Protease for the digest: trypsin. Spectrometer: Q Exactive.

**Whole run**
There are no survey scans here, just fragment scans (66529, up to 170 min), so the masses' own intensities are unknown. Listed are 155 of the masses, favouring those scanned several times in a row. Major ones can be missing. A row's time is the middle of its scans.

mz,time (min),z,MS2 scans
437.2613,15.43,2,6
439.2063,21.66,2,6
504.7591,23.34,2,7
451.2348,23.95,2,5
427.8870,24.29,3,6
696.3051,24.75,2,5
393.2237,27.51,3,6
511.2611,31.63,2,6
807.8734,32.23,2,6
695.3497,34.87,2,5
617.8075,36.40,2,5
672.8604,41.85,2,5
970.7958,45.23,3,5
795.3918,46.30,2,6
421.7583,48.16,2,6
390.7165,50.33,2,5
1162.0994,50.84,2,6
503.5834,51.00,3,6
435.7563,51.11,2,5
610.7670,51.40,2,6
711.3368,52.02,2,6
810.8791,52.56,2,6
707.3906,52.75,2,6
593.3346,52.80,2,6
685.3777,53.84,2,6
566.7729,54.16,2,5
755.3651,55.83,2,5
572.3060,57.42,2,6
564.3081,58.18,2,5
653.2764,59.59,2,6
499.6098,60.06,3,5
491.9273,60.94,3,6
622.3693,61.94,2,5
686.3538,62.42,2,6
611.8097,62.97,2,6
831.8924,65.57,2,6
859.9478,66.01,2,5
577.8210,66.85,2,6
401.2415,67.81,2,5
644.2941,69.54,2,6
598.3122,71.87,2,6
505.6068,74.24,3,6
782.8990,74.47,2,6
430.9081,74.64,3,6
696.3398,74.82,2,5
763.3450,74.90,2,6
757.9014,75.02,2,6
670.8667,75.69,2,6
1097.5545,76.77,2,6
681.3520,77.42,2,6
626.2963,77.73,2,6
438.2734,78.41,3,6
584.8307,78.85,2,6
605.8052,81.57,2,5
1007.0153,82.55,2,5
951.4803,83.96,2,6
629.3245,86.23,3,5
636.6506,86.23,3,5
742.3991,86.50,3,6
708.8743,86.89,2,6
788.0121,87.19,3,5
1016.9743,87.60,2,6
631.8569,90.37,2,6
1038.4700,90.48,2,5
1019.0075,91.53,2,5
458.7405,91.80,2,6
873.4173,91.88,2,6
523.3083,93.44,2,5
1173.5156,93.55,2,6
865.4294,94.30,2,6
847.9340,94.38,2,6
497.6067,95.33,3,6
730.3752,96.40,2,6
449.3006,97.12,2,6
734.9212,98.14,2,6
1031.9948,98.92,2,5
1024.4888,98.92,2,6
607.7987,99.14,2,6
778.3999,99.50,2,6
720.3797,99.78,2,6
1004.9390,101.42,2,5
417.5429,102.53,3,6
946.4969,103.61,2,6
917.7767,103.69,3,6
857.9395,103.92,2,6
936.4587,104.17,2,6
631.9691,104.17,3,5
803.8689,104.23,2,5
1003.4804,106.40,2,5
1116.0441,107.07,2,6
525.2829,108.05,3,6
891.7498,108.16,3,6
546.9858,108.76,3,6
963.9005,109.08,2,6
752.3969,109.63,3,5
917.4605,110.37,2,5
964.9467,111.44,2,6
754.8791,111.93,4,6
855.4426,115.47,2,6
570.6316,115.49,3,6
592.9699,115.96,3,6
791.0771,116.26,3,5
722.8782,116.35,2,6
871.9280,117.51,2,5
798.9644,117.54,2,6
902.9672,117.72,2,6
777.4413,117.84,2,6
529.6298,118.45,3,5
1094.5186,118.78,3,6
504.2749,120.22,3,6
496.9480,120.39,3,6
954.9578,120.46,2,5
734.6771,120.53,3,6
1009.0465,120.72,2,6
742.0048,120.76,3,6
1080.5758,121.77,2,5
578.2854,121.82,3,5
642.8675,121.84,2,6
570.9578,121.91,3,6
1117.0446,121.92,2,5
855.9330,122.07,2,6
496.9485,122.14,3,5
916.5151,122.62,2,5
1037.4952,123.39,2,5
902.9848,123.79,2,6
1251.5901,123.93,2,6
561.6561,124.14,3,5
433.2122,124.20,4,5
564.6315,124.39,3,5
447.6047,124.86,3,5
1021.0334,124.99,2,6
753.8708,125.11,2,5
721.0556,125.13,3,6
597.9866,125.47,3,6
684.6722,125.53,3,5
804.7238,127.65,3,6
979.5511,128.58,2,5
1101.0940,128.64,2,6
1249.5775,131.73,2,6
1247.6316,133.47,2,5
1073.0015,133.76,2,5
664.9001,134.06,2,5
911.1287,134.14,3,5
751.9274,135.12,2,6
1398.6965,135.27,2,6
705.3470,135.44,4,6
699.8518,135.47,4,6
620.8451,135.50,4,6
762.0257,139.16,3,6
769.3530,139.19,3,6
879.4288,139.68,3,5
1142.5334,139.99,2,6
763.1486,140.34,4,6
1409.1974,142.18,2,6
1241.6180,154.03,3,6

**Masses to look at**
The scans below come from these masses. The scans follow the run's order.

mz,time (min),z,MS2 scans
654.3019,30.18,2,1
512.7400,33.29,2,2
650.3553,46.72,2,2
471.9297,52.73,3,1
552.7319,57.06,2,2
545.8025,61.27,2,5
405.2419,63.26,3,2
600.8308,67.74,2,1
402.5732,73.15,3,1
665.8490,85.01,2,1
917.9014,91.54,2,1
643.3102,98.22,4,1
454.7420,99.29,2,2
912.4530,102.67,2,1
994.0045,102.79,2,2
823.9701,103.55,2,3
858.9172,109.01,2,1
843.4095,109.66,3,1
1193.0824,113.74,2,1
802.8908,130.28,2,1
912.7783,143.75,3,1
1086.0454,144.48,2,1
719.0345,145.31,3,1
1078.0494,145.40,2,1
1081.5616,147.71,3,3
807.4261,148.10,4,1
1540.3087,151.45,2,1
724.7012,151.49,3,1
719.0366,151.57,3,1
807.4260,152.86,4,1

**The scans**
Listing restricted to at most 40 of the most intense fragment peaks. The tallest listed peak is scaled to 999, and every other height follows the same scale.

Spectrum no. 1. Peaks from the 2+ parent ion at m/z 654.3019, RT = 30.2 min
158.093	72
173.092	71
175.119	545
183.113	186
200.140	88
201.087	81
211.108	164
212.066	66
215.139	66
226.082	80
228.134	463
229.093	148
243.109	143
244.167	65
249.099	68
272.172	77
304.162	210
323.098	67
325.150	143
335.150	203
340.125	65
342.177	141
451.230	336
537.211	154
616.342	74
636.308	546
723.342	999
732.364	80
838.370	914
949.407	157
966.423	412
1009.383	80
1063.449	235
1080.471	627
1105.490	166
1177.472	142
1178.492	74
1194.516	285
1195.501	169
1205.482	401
Proposed sequence: INNQDSGQFER (90%); alternatively INNENSGQFER (5%)
Explained peaks for the leading candidate: 723.34 [y6], 838.37 [y7], 1080.47 [y9], 636.31 [y5], 175.12 [y1], 228.13 [b2], 966.42 [y8], 451.23 [y3], 1194.52 [y10], 1063.45 [y9-NH3], 304.16 [y2], 211.11 [b2-NH3], 949.41 [y8-NH3], 229.09 [internal-NN], 325.15 [b3-NH3], 243.11 [internal-NQ], 342.18 [b3], 200.14 [a2], 158.09 [y1-NH3]

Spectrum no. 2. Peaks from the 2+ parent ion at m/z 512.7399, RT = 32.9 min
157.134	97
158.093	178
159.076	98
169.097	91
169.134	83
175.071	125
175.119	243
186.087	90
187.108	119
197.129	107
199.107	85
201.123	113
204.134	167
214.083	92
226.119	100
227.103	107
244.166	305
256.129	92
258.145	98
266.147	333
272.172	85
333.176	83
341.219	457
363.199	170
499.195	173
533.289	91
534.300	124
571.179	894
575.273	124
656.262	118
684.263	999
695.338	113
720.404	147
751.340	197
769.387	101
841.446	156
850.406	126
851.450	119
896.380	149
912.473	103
Proposed sequence: SSVC(cam)DIPPK and a sodium ion in place of a proton (+21.982 Da), position not fixed by the fragments (90%)
Explained peaks: 684.26 [b6], 571.18 [b5], 341.22 [y3], 244.17 [y2], 751.34 [y6], 850.41 [y7], 175.07 [b2], 187.11 [internal-SV], 256.13 [b3-H2O], 169.10 [internal-SV-H2O]

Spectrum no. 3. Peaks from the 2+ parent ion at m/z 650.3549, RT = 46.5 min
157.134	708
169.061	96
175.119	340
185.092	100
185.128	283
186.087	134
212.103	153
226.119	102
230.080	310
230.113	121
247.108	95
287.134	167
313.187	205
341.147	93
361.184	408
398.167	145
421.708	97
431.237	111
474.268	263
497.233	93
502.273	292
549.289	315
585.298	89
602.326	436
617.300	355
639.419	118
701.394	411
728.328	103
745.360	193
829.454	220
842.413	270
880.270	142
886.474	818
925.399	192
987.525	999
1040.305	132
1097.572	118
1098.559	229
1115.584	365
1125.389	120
Proposed sequence: AIQTGQVQIGER (99%)
Explained peaks: 987.53 [y9], 886.47 [y8], 157.13 [a2], 602.33 [y5], 701.39 [y6], 361.18 [y3], 1115.58 [y10], 175.12 [y1], 549.29 [y10-H2O 2+], 185.13 [b2], 474.27 [y4], 1098.56 [y10-NH3], 829.45 [y7], 313.19 [b3], 287.13 [y2-NH3], 212.10 [internal-QT-H2O], 186.09 [internal-GQ], 230.11 [internal-QT], 1097.57 [y10-H2O], 585.30 [y5-NH3]

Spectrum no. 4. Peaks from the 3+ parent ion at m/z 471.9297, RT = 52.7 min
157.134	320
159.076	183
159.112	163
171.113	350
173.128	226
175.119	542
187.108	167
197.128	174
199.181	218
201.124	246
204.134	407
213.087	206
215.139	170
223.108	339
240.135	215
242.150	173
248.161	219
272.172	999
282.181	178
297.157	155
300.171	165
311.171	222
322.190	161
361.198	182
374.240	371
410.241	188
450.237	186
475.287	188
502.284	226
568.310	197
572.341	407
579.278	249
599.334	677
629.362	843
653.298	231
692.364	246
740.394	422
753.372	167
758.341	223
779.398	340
Proposed sequence: LGASVASAQGPTGLGK (99%)
Explained peaks: 629.36 [y7], 740.39 [y8-NH3], 204.13 [y2], 572.34 [y6], 374.24 [y4], 171.11 [b2], 311.17 [b4-H2O], 568.31 [b7-H2O], 410.24 [b5-H2O], 475.29 [y5], 242.15 [b3], 187.11 [y2-NH3], 159.11 [y3 2+]

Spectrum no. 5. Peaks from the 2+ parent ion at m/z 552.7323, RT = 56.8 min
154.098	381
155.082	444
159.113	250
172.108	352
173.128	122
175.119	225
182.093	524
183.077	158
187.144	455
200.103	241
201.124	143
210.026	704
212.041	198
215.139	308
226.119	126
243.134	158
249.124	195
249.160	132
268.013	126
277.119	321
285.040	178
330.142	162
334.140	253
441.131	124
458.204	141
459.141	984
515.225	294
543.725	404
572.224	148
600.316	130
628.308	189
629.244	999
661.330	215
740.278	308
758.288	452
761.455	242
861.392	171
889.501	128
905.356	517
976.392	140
Proposed sequence: unknown

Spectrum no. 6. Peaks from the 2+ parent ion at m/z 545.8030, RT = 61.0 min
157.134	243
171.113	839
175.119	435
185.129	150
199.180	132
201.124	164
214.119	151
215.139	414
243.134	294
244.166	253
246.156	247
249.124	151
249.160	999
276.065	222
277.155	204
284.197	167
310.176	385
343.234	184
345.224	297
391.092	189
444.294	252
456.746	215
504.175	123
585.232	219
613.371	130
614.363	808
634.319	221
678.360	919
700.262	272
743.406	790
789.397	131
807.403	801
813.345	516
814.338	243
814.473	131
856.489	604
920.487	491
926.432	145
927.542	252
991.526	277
Proposed sequence: VALESM(ox)VVAR (99%)
Explained peaks: 678.36 [y6], 171.11 [b2], 614.36 [y6-CH4SO], 807.40 [y7], 743.41 [y7-CH4SO], 856.49 [y8-CH4SO], 920.49 [y8], 175.12 [y1], 345.22 [y3], 991.53 [y9], 444.29 [y4], 246.16 [y2], 284.20 [b3], 789.40 [y7-H2O]

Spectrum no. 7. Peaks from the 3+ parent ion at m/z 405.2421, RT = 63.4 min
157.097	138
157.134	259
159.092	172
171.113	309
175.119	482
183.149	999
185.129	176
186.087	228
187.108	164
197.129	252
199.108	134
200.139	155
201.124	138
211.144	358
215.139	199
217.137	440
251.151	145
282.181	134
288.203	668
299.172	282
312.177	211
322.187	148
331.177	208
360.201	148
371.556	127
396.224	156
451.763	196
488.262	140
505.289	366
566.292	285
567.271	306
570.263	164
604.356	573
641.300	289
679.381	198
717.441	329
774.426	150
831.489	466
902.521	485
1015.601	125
Proposed sequence: TPLANLVRW(ox)K (75%)
Explained peaks: 604.36 [y4], 902.52 [y7], 831.49 [y6], 505.29 [y3], 717.44 [y5], 171.11 [a2], 299.17 [internal-LAN], 331.18 [y2-H2O], 451.76 [y7 2+], 159.09 [immonium W], 396.22 [internal-PLAN], 488.26 [y3-NH3], 282.18 [internal-PLA], 199.11 [b2], 371.56 [y9 3+], 1015.60 [y8]

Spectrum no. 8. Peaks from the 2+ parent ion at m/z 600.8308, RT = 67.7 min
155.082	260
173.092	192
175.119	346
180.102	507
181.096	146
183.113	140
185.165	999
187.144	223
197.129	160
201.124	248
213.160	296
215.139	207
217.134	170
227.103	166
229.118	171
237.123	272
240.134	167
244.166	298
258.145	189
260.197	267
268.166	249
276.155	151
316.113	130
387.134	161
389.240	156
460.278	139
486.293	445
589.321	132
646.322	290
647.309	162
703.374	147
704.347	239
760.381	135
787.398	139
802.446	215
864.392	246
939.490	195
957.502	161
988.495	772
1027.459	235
Proposed sequence: LVGNIDEAIEK (99%)
Explained peaks: 185.17 [a2], 988.50 [y9], 213.16 [b2], 704.35 [y6], 258.15 [y2-H2O], 389.24 [y3], 276.16 [y2], 460.28 [y4], 589.32 [y5], 316.11 [internal-DEA]

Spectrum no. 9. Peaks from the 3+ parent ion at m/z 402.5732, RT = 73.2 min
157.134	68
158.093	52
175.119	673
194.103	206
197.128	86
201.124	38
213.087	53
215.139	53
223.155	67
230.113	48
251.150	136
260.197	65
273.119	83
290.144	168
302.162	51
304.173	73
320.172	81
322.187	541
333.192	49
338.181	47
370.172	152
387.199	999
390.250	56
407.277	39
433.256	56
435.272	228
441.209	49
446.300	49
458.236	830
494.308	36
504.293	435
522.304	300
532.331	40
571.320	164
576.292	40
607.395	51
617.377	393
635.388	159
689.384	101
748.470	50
Proposed sequence: ALHISIIAPDR (99%)
Explained peaks: 387.20 [y3], 458.24 [y4], 175.12 [y1], 322.19 [b3], 504.29 [b5-H2O], 617.38 [b6-H2O], 522.30 [b5], 435.27 [b4], 194.10 [y3 2+], 290.14 [y2], 571.32 [y5], 635.39 [b6], 370.17 [y3-NH3], 251.15 [internal-LH], 273.12 [y2-NH3], 320.17 [internal-HIS-H2O], 304.17 [b3-H2O], 157.13 [a2], 223.16 [internal-LH-CO], 213.09 [internal-PD], 158.09 [y1-NH3], 607.40 [a6], 748.47 [b7], 441.21 [y4-NH3], 338.18 [internal-HIS], 407.28 [a4], 201.12 [internal-IS], 494.31 [a5]

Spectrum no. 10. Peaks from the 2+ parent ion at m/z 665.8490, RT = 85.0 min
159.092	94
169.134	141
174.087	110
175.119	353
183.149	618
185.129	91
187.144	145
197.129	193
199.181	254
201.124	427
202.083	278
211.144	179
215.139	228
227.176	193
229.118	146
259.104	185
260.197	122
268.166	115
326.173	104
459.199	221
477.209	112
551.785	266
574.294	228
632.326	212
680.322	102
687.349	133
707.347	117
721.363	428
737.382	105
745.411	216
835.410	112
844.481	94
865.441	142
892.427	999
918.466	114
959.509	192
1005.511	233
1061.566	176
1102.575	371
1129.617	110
Proposed sequence: NSGLDVIAADDLK (99%)
Explained peaks: 202.08 [b2], 745.41 [y7], 632.33 [y6], 959.51 [y9], 259.10 [b3], 260.20 [y2], 1129.62 [y11], 174.09 [a2], 844.48 [y8]

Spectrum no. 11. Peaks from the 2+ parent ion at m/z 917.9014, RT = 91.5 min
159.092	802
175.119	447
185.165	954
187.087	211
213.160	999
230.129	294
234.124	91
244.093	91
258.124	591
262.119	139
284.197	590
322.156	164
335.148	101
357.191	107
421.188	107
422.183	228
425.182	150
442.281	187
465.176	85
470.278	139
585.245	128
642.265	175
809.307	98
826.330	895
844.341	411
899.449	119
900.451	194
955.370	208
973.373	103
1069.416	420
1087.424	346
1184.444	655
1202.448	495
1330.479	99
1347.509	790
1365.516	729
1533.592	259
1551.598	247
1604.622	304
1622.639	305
Proposed sequence: LVAWYDNEW(ox)GYSC(cam)R (90%)
Explained peaks: 213.16 [b2], 185.17 [a2], 826.33 [y6-H2O], 159.09 [immonium W], 1347.51 [y10-H2O], 1365.52 [y10], 1184.44 [y9-H2O], 258.12 [internal-AW], 284.20 [b3], 1202.45 [y9], 175.12 [y1], 1069.42 [y8-H2O], 844.34 [y6], 1087.42 [y8], 1622.64 [y12], 1604.62 [y12-H2O], 230.13 [internal-AW-CO], 1533.59 [y11-H2O], 1551.60 [y11], 422.18 [y3], 955.37 [y7-H2O], 442.28 [a4], 642.27 [y5], 470.28 [b4], 585.25 [y4], 357.19 [internal-VAW], 421.19 [internal-AWY], 973.37 [y7], 335.15 [y2], 244.09 [internal-NE], 465.18 [internal-WYD]

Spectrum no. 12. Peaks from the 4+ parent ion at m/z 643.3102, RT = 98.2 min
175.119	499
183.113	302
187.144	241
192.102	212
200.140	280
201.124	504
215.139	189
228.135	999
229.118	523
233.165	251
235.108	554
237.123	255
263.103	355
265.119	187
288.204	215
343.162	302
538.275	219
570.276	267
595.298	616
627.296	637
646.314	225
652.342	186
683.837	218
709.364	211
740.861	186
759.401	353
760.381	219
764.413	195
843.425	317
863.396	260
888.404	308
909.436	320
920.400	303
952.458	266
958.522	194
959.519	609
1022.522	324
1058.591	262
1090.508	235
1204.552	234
Proposed sequence: GGLDFLKDDENINSQPFM(ox)RW(ox)R (30%); alternatively GGLDFLKDDENINSQP(ox)FM(ox)RWR (5%)
Explained peaks for the leading candidate: 228.14 [b3], 627.30 [y9 2+], 595.30 [y9-CH4SO 2+], 175.12 [y1], 888.40 [y14-CH4SO 2+], 920.40 [y14 2+], 343.16 [b4], 200.14 [a3], 570.28 [y8 2+], 1090.51 [b10], 1204.55 [b11], 538.28 [y8-CH4SO 2+], 683.84 [y10 2+], 740.86 [y11 2+]

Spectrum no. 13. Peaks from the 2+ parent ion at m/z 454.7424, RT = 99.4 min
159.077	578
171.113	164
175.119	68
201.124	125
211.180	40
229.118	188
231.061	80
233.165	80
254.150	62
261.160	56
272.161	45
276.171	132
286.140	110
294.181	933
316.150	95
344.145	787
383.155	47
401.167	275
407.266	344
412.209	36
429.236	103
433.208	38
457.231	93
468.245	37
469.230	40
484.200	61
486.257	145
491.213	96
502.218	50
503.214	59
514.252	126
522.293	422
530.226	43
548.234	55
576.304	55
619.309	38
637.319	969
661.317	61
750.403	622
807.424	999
Proposed sequence: TGLDDLFK (99%)
Explained peaks: 807.42 [y7], 637.32 [y5], 294.18 [y2], 344.15 [internal-LDD], 750.40 [y6], 159.08 [b2], 522.29 [y4], 407.27 [y3], 401.17 [internal-GLDD], 229.12 [internal-LD], 171.11 [internal-GL], 276.17 [y2-H2O], 201.12 [internal-LD-CO], 286.14 [internal-GLD], 491.21 [internal-DDLF], 457.23 [internal-LDDL], 231.06 [internal-DD], 233.17 [internal-LF-CO], 254.15 [b3-H2O], 484.20 [b5-H2O], 261.16 [internal-LF], 502.22 [b5], 272.16 [b3], 619.31 [y5-H2O]

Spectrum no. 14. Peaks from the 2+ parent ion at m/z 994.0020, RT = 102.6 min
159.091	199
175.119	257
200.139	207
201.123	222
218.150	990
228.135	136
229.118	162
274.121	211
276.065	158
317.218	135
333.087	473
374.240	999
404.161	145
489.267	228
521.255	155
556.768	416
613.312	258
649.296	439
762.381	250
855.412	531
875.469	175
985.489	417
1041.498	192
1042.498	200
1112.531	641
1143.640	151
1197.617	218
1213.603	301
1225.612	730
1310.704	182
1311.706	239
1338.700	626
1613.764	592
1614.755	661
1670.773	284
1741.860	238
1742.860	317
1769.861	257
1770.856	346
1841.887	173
Proposed sequence: RPINNMEWALLC(cam)DGVAK (99%)
Explained peaks: 374.24 [y4], 218.15 [y2], 1225.61 [b10], 1614.76 [b13 isotope], 1112.53 [b9], 1338.70 [b11], 1613.76 [b13], 855.41 [b7], 333.09 [internal-C(cam)DG], 649.30 [y6], 985.49 [p-NH3 2+], 556.77 [b9 2+], 1770.86 [b15 isotope], 1742.86 [a15 isotope], 1670.77 [b14], 613.31 [b10 2+], 1769.86 [b15], 762.38 [y7], 1311.71 [a11 isotope], 1741.86 [a15], 489.27 [y5], 201.12 [y2-NH3], 1197.62 [a10], 274.12 [internal-LC(cam)], 200.14 [y2-H2O], 1042.50 [b8 isotope], 159.09 [immonium W], 1041.50 [b8], 1310.70 [a11], 875.47 [y8], 276.07 [internal-C(cam)D], 521.26 [b8 2+], 228.14 [internal-IN], 317.22 [y3]

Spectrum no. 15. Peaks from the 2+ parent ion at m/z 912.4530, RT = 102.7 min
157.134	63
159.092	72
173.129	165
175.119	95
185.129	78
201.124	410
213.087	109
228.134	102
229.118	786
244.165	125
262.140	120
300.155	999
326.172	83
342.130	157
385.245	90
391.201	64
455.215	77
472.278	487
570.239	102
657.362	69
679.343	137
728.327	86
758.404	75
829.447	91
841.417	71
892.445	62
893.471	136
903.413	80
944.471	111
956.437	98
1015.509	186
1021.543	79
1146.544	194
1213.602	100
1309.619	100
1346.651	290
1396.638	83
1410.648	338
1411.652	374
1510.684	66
Proposed sequence: SLLNSYMADATGQPLDK (99%)
Explained peaks: 472.28 [y4], 201.12 [b2], 1146.54 [y11], 1015.51 [y10], 173.13 [a2], 262.14 [y2], 944.47 [y9], 1309.62 [y12], 829.45 [y8], 326.17 [internal-PLD], 1396.64 [y13], 758.40 [y7], 657.36 [y6], 1510.68 [y14]

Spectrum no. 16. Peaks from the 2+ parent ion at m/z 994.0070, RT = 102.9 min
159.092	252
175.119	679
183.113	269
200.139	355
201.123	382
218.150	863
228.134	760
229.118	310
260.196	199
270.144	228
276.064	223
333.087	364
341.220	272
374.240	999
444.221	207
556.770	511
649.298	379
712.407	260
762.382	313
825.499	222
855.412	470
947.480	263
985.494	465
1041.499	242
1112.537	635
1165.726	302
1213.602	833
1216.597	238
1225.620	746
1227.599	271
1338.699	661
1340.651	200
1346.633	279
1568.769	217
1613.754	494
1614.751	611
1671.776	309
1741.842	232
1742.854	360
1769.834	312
The same precursor as scan 14 and at about the same time. The peaks in common include that scan's b10, b11, b13, b15, y2, y4, y6 and y7.
Proposed sequence: RPINNMEWALLC(cam)DGVAK (90%)
Explained peaks: 374.24 [y4], 218.15 [y2], 228.13 [internal-IN], 1225.62 [b10], 1338.70 [b11], 1112.54 [b9], 1614.75 [b13 isotope], 556.77 [b9 2+], 1613.75 [b13], 855.41 [b7], 985.49 [p-NH3 2+], 201.12 [y2-NH3], 649.30 [y6], 333.09 [internal-C(cam)DG], 1742.85 [a15 isotope], 200.14 [y2-H2O], 762.38 [y7], 1769.83 [b15], 159.09 [immonium W], 1041.50 [b8], 1741.84 [a15], 276.06 [internal-C(cam)D]

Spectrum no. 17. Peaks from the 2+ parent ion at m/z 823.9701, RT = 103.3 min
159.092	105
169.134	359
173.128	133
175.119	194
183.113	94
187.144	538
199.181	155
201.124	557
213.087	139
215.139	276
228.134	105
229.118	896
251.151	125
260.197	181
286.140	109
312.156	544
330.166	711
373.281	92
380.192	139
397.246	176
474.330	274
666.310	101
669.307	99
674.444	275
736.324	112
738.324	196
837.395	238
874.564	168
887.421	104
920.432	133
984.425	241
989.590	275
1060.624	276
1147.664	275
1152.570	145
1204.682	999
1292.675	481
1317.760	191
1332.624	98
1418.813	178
Proposed sequence: unassigned

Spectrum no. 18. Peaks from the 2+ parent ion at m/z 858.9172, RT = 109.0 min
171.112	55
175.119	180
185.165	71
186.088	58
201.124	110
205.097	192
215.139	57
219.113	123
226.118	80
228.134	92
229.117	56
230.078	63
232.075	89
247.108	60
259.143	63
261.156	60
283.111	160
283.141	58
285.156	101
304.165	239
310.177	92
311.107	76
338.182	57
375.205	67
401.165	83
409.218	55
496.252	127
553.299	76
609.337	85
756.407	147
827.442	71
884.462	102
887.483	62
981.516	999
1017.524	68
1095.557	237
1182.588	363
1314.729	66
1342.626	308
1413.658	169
Proposed sequence: SYHFSNRRTYTER (60%)
Explained peaks: 981.52 [y7], 1182.59 [y9], 1095.56 [y8], 175.12 [y1], 1413.66 [b11]

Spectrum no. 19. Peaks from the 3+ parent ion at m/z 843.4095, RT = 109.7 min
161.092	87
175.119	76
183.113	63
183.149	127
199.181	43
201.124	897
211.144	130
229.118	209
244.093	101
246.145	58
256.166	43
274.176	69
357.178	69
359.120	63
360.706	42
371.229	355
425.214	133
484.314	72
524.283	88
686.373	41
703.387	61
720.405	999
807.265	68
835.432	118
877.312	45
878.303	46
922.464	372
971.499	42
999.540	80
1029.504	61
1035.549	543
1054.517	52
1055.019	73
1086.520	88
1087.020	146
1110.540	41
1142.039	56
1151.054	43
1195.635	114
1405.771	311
Proposed sequence: DLQDDYM(ox)NGAP(ox)LKISDPVVSYR (35%)
Explained peaks: 720.41 [y6], 201.12 [a2], 1035.55 [y9], 922.46 [y8], 229.12 [b2], 1087.02 [b20-H2O 2+], 425.21 [y3], 835.43 [y7], 244.09 [internal-QD], 524.28 [y4], 1086.52 [y19 2+], 175.12 [y1], 1055.02 [y19-CH4SO 2+ isotope], 357.18 [b3], 359.12 [internal-QDD], 1142.04 [y20-NH3 2+], 1054.52 [y19-CH4SO 2+], 971.50 [y17 2+], 360.71 [y6 2+]

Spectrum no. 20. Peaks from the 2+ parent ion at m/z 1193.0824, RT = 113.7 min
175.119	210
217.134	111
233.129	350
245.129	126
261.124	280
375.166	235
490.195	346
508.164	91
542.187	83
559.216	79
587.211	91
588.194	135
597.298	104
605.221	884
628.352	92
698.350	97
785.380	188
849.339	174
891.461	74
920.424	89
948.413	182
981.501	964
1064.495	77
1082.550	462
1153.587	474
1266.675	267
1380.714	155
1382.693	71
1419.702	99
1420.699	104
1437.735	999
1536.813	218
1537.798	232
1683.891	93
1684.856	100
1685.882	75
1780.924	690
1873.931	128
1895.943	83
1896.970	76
Proposed sequence: PYNDDPFVGNLATPVSTSSFTR (99%)
Explained peaks: 1437.74 [y14], 981.50 [y9], 605.22 [b5], 1780.92 [y17], 1153.59 [y11], 1082.55 [y10], 233.13 [a2], 490.20 [b4], 261.12 [b2], 1266.68 [y12], 375.17 [b3], 1536.81 [y15], 175.12 [y1], 785.38 [y7], 948.41 [b8], 849.34 [b7], 1380.71 [y13], 588.19 [b5-NH3], 245.13 [internal-PF], 217.13 [internal-PF-CO], 597.30 [y5], 1420.70 [y14-NH3], 698.35 [y6], 587.21 [b5-H2O], 1895.94 [y18]

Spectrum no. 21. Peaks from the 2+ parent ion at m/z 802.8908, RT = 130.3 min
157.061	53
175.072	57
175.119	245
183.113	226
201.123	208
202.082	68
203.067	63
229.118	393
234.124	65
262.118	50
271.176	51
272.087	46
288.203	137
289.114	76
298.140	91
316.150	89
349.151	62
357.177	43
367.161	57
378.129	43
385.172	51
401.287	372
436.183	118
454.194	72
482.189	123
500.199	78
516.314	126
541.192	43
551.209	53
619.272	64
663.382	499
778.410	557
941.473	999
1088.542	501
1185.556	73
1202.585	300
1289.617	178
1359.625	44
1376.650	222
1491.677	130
Proposed sequence: unknown

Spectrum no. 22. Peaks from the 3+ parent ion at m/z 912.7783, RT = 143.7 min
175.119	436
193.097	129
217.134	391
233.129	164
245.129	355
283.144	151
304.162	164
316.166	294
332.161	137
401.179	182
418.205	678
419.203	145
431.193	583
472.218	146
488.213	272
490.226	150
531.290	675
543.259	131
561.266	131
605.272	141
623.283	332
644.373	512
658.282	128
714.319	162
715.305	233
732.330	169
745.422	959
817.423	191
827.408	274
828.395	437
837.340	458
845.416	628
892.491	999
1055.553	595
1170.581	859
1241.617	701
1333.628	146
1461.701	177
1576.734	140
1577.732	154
Proposed sequence: TGPYAANGIPFADGYADYFTLLNER (99%)
Explained peaks: 892.49 [y7], 745.42 [y6], 1170.58 [y9], 1241.62 [y10], 418.21 [y3], 531.29 [y4], 845.42 [b9], 1055.55 [y8], 431.19 [internal-PFAD], 644.37 [y5], 828.40 [b9-NH3], 175.12 [y1], 217.13 [internal-PF-CO], 245.13 [internal-PF], 316.17 [internal-PFA], 827.41 [b9-H2O], 488.21 [internal-PFADG], 715.31 [b8-NH3], 817.42 [a9], 401.18 [b4-H2O], 1461.70 [y12], 732.33 [b8], 304.16 [y2], 714.32 [b8-H2O], 1577.73 [y13 isotope], 490.23 [b5], 472.22 [b5-H2O], 1576.73 [y13], 332.16 [internal-PYA], 543.26 [b6-H2O], 561.27 [b6], 658.28 [b7-NH3]

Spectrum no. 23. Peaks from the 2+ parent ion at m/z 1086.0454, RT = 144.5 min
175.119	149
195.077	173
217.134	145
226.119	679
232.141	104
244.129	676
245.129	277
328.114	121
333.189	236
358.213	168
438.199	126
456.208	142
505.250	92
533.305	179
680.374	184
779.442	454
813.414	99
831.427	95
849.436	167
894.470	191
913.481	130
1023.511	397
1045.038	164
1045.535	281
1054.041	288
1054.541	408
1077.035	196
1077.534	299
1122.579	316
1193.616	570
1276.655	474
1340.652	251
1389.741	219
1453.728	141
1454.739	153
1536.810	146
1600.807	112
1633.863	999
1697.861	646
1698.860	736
Proposed sequence: ETDKPFLM(ox)AVEDVFSITGR (99%)
Explained peaks: 1633.86 [y15-CH4SO], 1698.86 [y15 isotope], 244.13 [internal-DK], 1697.86 [y15], 1193.62 [y11], 1276.66 [y12-CH4SO], 779.44 [y7], 1054.54 [p-CH4SO 2+ isotope], 1023.51 [y9], 1122.58 [y10], 1077.53 [p-NH3 2+], 1054.04 [p-CH4SO 2+], 245.13 [internal-PF], 1340.65 [y12], 333.19 [y3], 1389.74 [y13-CH4SO], 1077.04 [p-H2O 2+], 894.47 [y8], 680.37 [y6], 533.31 [y5], 358.21 [internal-PFL], 849.44 [y15 2+], 1454.74 [y13 isotope], 175.12 [y1], 1536.81 [y14-CH4SO], 217.13 [internal-PF-CO], 456.21 [b4-H2O], 1453.73 [y13], 913.48 [y16 2+], 328.11 [b3-H2O], 1600.81 [y14], 232.14 [y2], 813.41 [b7-H2O], 831.43 [b7], 505.25 [internal-PFLM(ox)]

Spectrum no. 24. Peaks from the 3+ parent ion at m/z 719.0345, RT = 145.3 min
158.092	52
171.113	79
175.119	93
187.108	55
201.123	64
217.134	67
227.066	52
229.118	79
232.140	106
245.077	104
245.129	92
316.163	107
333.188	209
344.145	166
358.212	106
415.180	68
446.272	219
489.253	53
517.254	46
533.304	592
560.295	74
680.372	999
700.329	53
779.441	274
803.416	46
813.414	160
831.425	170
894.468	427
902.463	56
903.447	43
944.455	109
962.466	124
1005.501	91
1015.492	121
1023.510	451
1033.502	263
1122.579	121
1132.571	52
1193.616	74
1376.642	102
Compared with scan 23, the neutral mass is about 15.99 Da lighter. The peaks in common include scan 23's y3, y5, y6, y7, y8, y9, y10 and y11.
Proposed sequence: ETDKPFLMAVEDVFSITGR (98%)
Explained peaks: 680.37 [y6], 533.30 [y5], 1023.51 [y9], 894.47 [y8], 779.44 [y7], 1033.50 [b9], 446.27 [y4], 333.19 [y3], 831.43 [b7], 344.15 [internal-VED], 813.41 [b7-H2O], 962.47 [b8], 1122.58 [y10], 1015.49 [b9-H2O], 944.46 [b8-H2O], 316.16 [y3-NH3], 358.21 [internal-PFL], 232.14 [y2], 245.08 [internal-ED], 1376.64 [b12], 175.12 [y1], 245.13 [internal-PF], 1005.50 [y9-H2O], 171.11 [internal-AV], 229.12 [internal-VE], 1193.62 [y11], 415.18 [internal-AVED], 217.13 [internal-PF-CO], 201.12 [internal-SI], 489.25 [internal-PFLM], 700.33 [b6-H2O], 227.07 [internal-ED-H2O], 1132.57 [b10], 158.09 [y1-NH3], 517.25 [b9 2+]

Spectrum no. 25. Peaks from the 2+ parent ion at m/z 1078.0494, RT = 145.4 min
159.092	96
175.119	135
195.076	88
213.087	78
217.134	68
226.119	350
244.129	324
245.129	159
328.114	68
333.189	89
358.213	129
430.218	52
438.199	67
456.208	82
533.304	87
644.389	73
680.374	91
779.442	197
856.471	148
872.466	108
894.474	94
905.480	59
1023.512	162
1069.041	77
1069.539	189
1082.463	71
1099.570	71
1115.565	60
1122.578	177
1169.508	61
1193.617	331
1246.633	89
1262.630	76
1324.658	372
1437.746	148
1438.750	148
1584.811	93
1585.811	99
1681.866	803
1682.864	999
Same neutral mass as scan 24, in a different charge state and at about the same time. Recurring here: scan 24's y3, y5, y6, y7, y8, y9, y10 and y11.
Proposed sequence: ETDKPFLMAVEDVFSITGR (99%)
Explained peaks: 1682.86 [y15 isotope], 1681.87 [y15], 1324.66 [y12], 1193.62 [y11], 244.13 [internal-DK], 779.44 [y7], 1069.54 [p-H2O 2+ isotope], 1122.58 [y10], 1023.51 [y9], 245.13 [internal-PF], 1437.75 [y13], 1438.75 [y13 isotope], 175.12 [y1], 358.21 [internal-PFL], 1585.81 [y14 isotope], 894.47 [y8], 1584.81 [y14], 680.37 [y6], 333.19 [y3], 533.30 [y5], 456.21 [b4-H2O], 213.09 [b2-H2O], 1069.04 [p-H2O 2+], 217.13 [internal-PF-CO], 328.11 [b3-H2O], 905.48 [y16 2+]

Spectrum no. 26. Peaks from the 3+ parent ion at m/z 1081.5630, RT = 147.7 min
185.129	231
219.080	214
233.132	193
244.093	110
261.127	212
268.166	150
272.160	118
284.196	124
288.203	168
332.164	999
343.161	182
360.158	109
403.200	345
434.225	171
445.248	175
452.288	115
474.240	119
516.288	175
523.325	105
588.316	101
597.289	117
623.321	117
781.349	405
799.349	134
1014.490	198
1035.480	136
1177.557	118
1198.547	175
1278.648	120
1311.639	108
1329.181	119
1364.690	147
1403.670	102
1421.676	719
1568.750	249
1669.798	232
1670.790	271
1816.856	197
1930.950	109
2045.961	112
Proposed sequence: IAM(ox)LAATGLIVQDLFTFPFYSKW(ox)YTGEK (40%)
Explained peaks: 332.16 [b3], 1421.68 [y11], 781.35 [y6-H2O], 403.20 [internal-AM(ox)LA], 1670.79 [y13 isotope], 1568.75 [y12], 1669.80 [y13], 185.13 [b2], 219.08 [internal-AM(ox)], 261.13 [internal-M(ox)L], 1014.49 [y8], 1816.86 [y14], 233.13 [internal-M(ox)L-CO], 343.16 [internal-VQD], 516.29 [b5], 445.25 [b4], 434.23 [y4], 268.17 [b3-CH4SO], 284.20 [internal-GLI], 272.16 [internal-TGL], 1177.56 [y9], 623.32 [internal-PFYSK], 597.29 [y5], 452.29 [b5-CH4SO], 244.09 [internal-QD], 523.33 [b6-CH4SO], 1403.67 [y11-H2O]

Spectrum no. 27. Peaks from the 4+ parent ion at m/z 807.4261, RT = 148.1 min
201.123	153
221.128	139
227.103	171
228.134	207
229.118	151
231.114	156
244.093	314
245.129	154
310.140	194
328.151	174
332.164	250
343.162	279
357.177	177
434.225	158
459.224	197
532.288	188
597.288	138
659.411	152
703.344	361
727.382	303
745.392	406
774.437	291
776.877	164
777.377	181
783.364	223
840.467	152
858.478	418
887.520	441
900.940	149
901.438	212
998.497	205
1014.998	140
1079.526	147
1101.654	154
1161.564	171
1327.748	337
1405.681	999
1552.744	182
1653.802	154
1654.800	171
Proposed sequence: IAM(ox)LAATGLIVQDLFTFPFYSKWYTGEK (90%)
Explained peaks: 1405.68 [y11], 858.48 [b9], 745.39 [b8], 703.34 [y11 2+], 244.09 [internal-QD], 727.38 [b8-H2O], 343.16 [internal-VQD], 332.16 [b3], 783.36 [y6], 901.44 [y14 2+ isotope], 228.13 [internal-VQ], 998.50 [y8], 1552.74 [y12], 777.38 [y12 2+ isotope], 357.18 [internal-QDL], 1161.56 [y9], 1654.80 [y13 isotope], 776.88 [y12 2+], 434.23 [y4], 245.13 [internal-FP], 1653.80 [y13], 201.12 [internal-DL-CO], 840.47 [b9-H2O], 229.12 [internal-DL], 900.94 [y14 2+], 1015.00 [y16 2+], 597.29 [y5]

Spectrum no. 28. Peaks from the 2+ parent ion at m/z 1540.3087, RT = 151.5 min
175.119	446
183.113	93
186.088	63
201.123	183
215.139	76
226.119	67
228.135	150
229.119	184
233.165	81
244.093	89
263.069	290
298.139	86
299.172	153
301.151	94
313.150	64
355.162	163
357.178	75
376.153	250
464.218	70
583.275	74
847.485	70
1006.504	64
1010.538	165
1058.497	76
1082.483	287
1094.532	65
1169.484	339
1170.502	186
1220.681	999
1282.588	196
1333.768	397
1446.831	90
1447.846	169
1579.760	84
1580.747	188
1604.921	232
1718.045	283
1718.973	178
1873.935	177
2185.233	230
Proposed sequence: DM(ox)IFEQDPEQILSAILPLYFNGQILR (90%)
Explained peaks: 1220.68 [y10], 175.12 [y1], 1333.77 [y11], 263.07 [b2], 376.15 [b3], 1604.92 [y14], 2185.23 [y19], 201.12 [internal-LS], 1010.54 [y8], 355.16 [internal-PEQ], 299.17 [internal-GQI], 183.11 [internal-LS-H2O], 1446.83 [y12], 244.09 [internal-QD], 847.49 [y7], 186.09 [internal-GQ]

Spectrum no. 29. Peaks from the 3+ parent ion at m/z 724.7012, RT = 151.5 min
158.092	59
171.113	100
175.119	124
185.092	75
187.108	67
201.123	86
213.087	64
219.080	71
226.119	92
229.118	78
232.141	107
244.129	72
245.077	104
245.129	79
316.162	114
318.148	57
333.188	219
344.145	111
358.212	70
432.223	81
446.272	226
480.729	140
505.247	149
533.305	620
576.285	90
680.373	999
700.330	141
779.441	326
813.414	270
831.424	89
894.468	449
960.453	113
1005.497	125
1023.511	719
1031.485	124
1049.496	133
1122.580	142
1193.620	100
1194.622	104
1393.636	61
Proposed sequence: ETDKPFLM(ox)AVEDVFSITGR isolated at M+1 (99%)
Explained peaks: 680.37 [y6], 1023.51 [y9], 533.31 [y5], 894.47 [y8], 779.44 [y7], 813.41 [b7-H2O], 446.27 [y4], 333.19 [y3], 505.25 [internal-PFLM(ox)], 1122.58 [y10], 700.33 [b6-H2O], 480.73 [b8-H2O 2+], 1049.50 [b9], 1005.50 [y9-H2O], 175.12 [y1], 1031.49 [b9-H2O], 316.16 [y3-NH3], 960.45 [b8-H2O], 344.15 [internal-VED], 232.14 [y2], 1194.62 [y11 isotope], 245.08 [internal-ED], 171.11 [internal-AV], 1193.62 [y11], 576.29 [internal-PFLM(ox)A], 831.42 [b7], 201.12 [internal-SI], 245.13 [internal-PF], 229.12 [internal-VE], 244.13 [internal-DK], 219.08 [internal-M(ox)A], 358.21 [internal-PFL], 213.09 [b2-H2O], 158.09 [y1-NH3], 318.15 [internal-M(ox)AV]

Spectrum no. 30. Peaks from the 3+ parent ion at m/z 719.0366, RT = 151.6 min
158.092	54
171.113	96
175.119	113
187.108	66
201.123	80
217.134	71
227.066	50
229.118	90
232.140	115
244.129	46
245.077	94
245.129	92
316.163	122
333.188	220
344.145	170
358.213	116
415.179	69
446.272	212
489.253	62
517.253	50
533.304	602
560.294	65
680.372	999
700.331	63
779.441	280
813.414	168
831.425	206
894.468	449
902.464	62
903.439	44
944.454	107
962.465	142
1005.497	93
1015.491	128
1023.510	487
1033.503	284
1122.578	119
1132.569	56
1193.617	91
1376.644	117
Same neutral mass as scan 25, at another charge, but 6 min later. Shared peaks include scan 25's y3, y5, y6, y7, y8, y9, y10 and y11.
Proposed sequence: ETDKPFLMAVEDVFSITGR (98%)
Explained peaks: 680.37 [y6], 533.30 [y5], 1023.51 [y9], 894.47 [y8], 1033.50 [b9], 779.44 [y7], 333.19 [y3], 446.27 [y4], 831.43 [b7], 344.15 [internal-VED], 813.41 [b7-H2O], 962.47 [b8], 1015.49 [b9-H2O], 316.16 [y3-NH3], 1122.58 [y10], 1376.64 [b12], 358.21 [internal-PFL], 232.14 [y2], 175.12 [y1], 944.45 [b8-H2O], 171.11 [internal-AV], 245.08 [internal-ED], 1005.50 [y9-H2O], 245.13 [internal-PF], 1193.62 [y11], 229.12 [internal-VE], 201.12 [internal-SI], 217.13 [internal-PF-CO], 415.18 [internal-AVED], 560.29 [internal-PFLMA], 700.33 [b6-H2O], 489.25 [internal-PFLM], 1132.57 [b10], 158.09 [y1-NH3], 517.25 [b9 2+], 227.07 [internal-ED-H2O], 244.13 [internal-DK], 903.44 [b16-NH3 2+]

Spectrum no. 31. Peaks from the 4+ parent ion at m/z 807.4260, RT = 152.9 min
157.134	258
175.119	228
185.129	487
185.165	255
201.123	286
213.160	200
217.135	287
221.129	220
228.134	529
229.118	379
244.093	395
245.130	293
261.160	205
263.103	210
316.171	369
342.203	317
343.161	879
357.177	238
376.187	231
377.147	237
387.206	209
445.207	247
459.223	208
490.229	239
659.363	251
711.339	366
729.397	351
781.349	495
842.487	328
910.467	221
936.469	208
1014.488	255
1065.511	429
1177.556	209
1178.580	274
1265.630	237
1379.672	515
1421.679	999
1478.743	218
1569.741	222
Proposed sequence: IAMLAATGLIVQDLFTFPFYSKW(ox)YTGEK (25%)
Explained peaks: 1421.68 [y11], 343.16 [internal-VQD], 781.35 [y6-H2O], 185.13 [b2], 316.17 [b3], 711.34 [y11 2+], 729.40 [b8], 842.49 [b9], 157.13 [a2], 1014.49 [y8], 357.18 [internal-QDL], 376.19 [internal-DLF], 1177.56 [y9], 387.21 [internal-AMLA]

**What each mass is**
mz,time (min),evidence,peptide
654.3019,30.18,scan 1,INNQDSGQFER
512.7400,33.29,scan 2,"SSVC(cam)DIPPK and a sodium ion in place of a proton (+21.982 Da), position not fixed by the fragments"
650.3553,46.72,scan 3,AIQTGQVQIGER
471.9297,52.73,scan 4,LGASVASAQGPTGLGK
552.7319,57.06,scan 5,not assigned
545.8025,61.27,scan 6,VALESM(ox)VVAR
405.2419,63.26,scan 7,TPLANLVRW(ox)K (uncertain)
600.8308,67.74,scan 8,LVGNIDEAIEK
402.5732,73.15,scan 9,ALHISIIAPDR
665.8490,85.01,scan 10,NSGLDVIAADDLK
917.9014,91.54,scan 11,LVAWYDNEW(ox)GYSC(cam)R
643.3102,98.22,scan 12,GGLDFLKDDENINSQPFM(ox)RW(ox)R (only a guess)
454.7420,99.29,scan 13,TGLDDLFK
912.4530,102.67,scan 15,SLLNSYMADATGQPLDK
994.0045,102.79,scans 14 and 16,RPINNMEWALLC(cam)DGVAK
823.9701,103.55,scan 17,not assigned
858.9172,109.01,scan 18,SYHFSNRRTYTER (uncertain)
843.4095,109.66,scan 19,DLQDDYM(ox)NGAP(ox)LKISDPVVSYR (only a guess)
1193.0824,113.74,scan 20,PYNDDPFVGNLATPVSTSSFTR
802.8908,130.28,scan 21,not assigned
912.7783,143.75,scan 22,TGPYAANGIPFADGYADYFTLLNER
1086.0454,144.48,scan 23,ETDKPFLM(ox)AVEDVFSITGR
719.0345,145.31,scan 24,ETDKPFLMAVEDVFSITGR
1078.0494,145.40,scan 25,ETDKPFLMAVEDVFSITGR
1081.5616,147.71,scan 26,IAM(ox)LAATGLIVQDLFTFPFYSKW(ox)YTGEK (only a guess)
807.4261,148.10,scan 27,IAM(ox)LAATGLIVQDLFTFPFYSKWYTGEK
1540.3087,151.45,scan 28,DM(ox)IFEQDPEQILSAILPLYFNGQILR
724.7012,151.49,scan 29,ETDKPFLM(ox)AVEDVFSITGR isolated at M+1
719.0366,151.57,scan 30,ETDKPFLMAVEDVFSITGR
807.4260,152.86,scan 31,IAMLAATGLIVQDLFTFPFYSKW(ox)YTGEK (only a guess)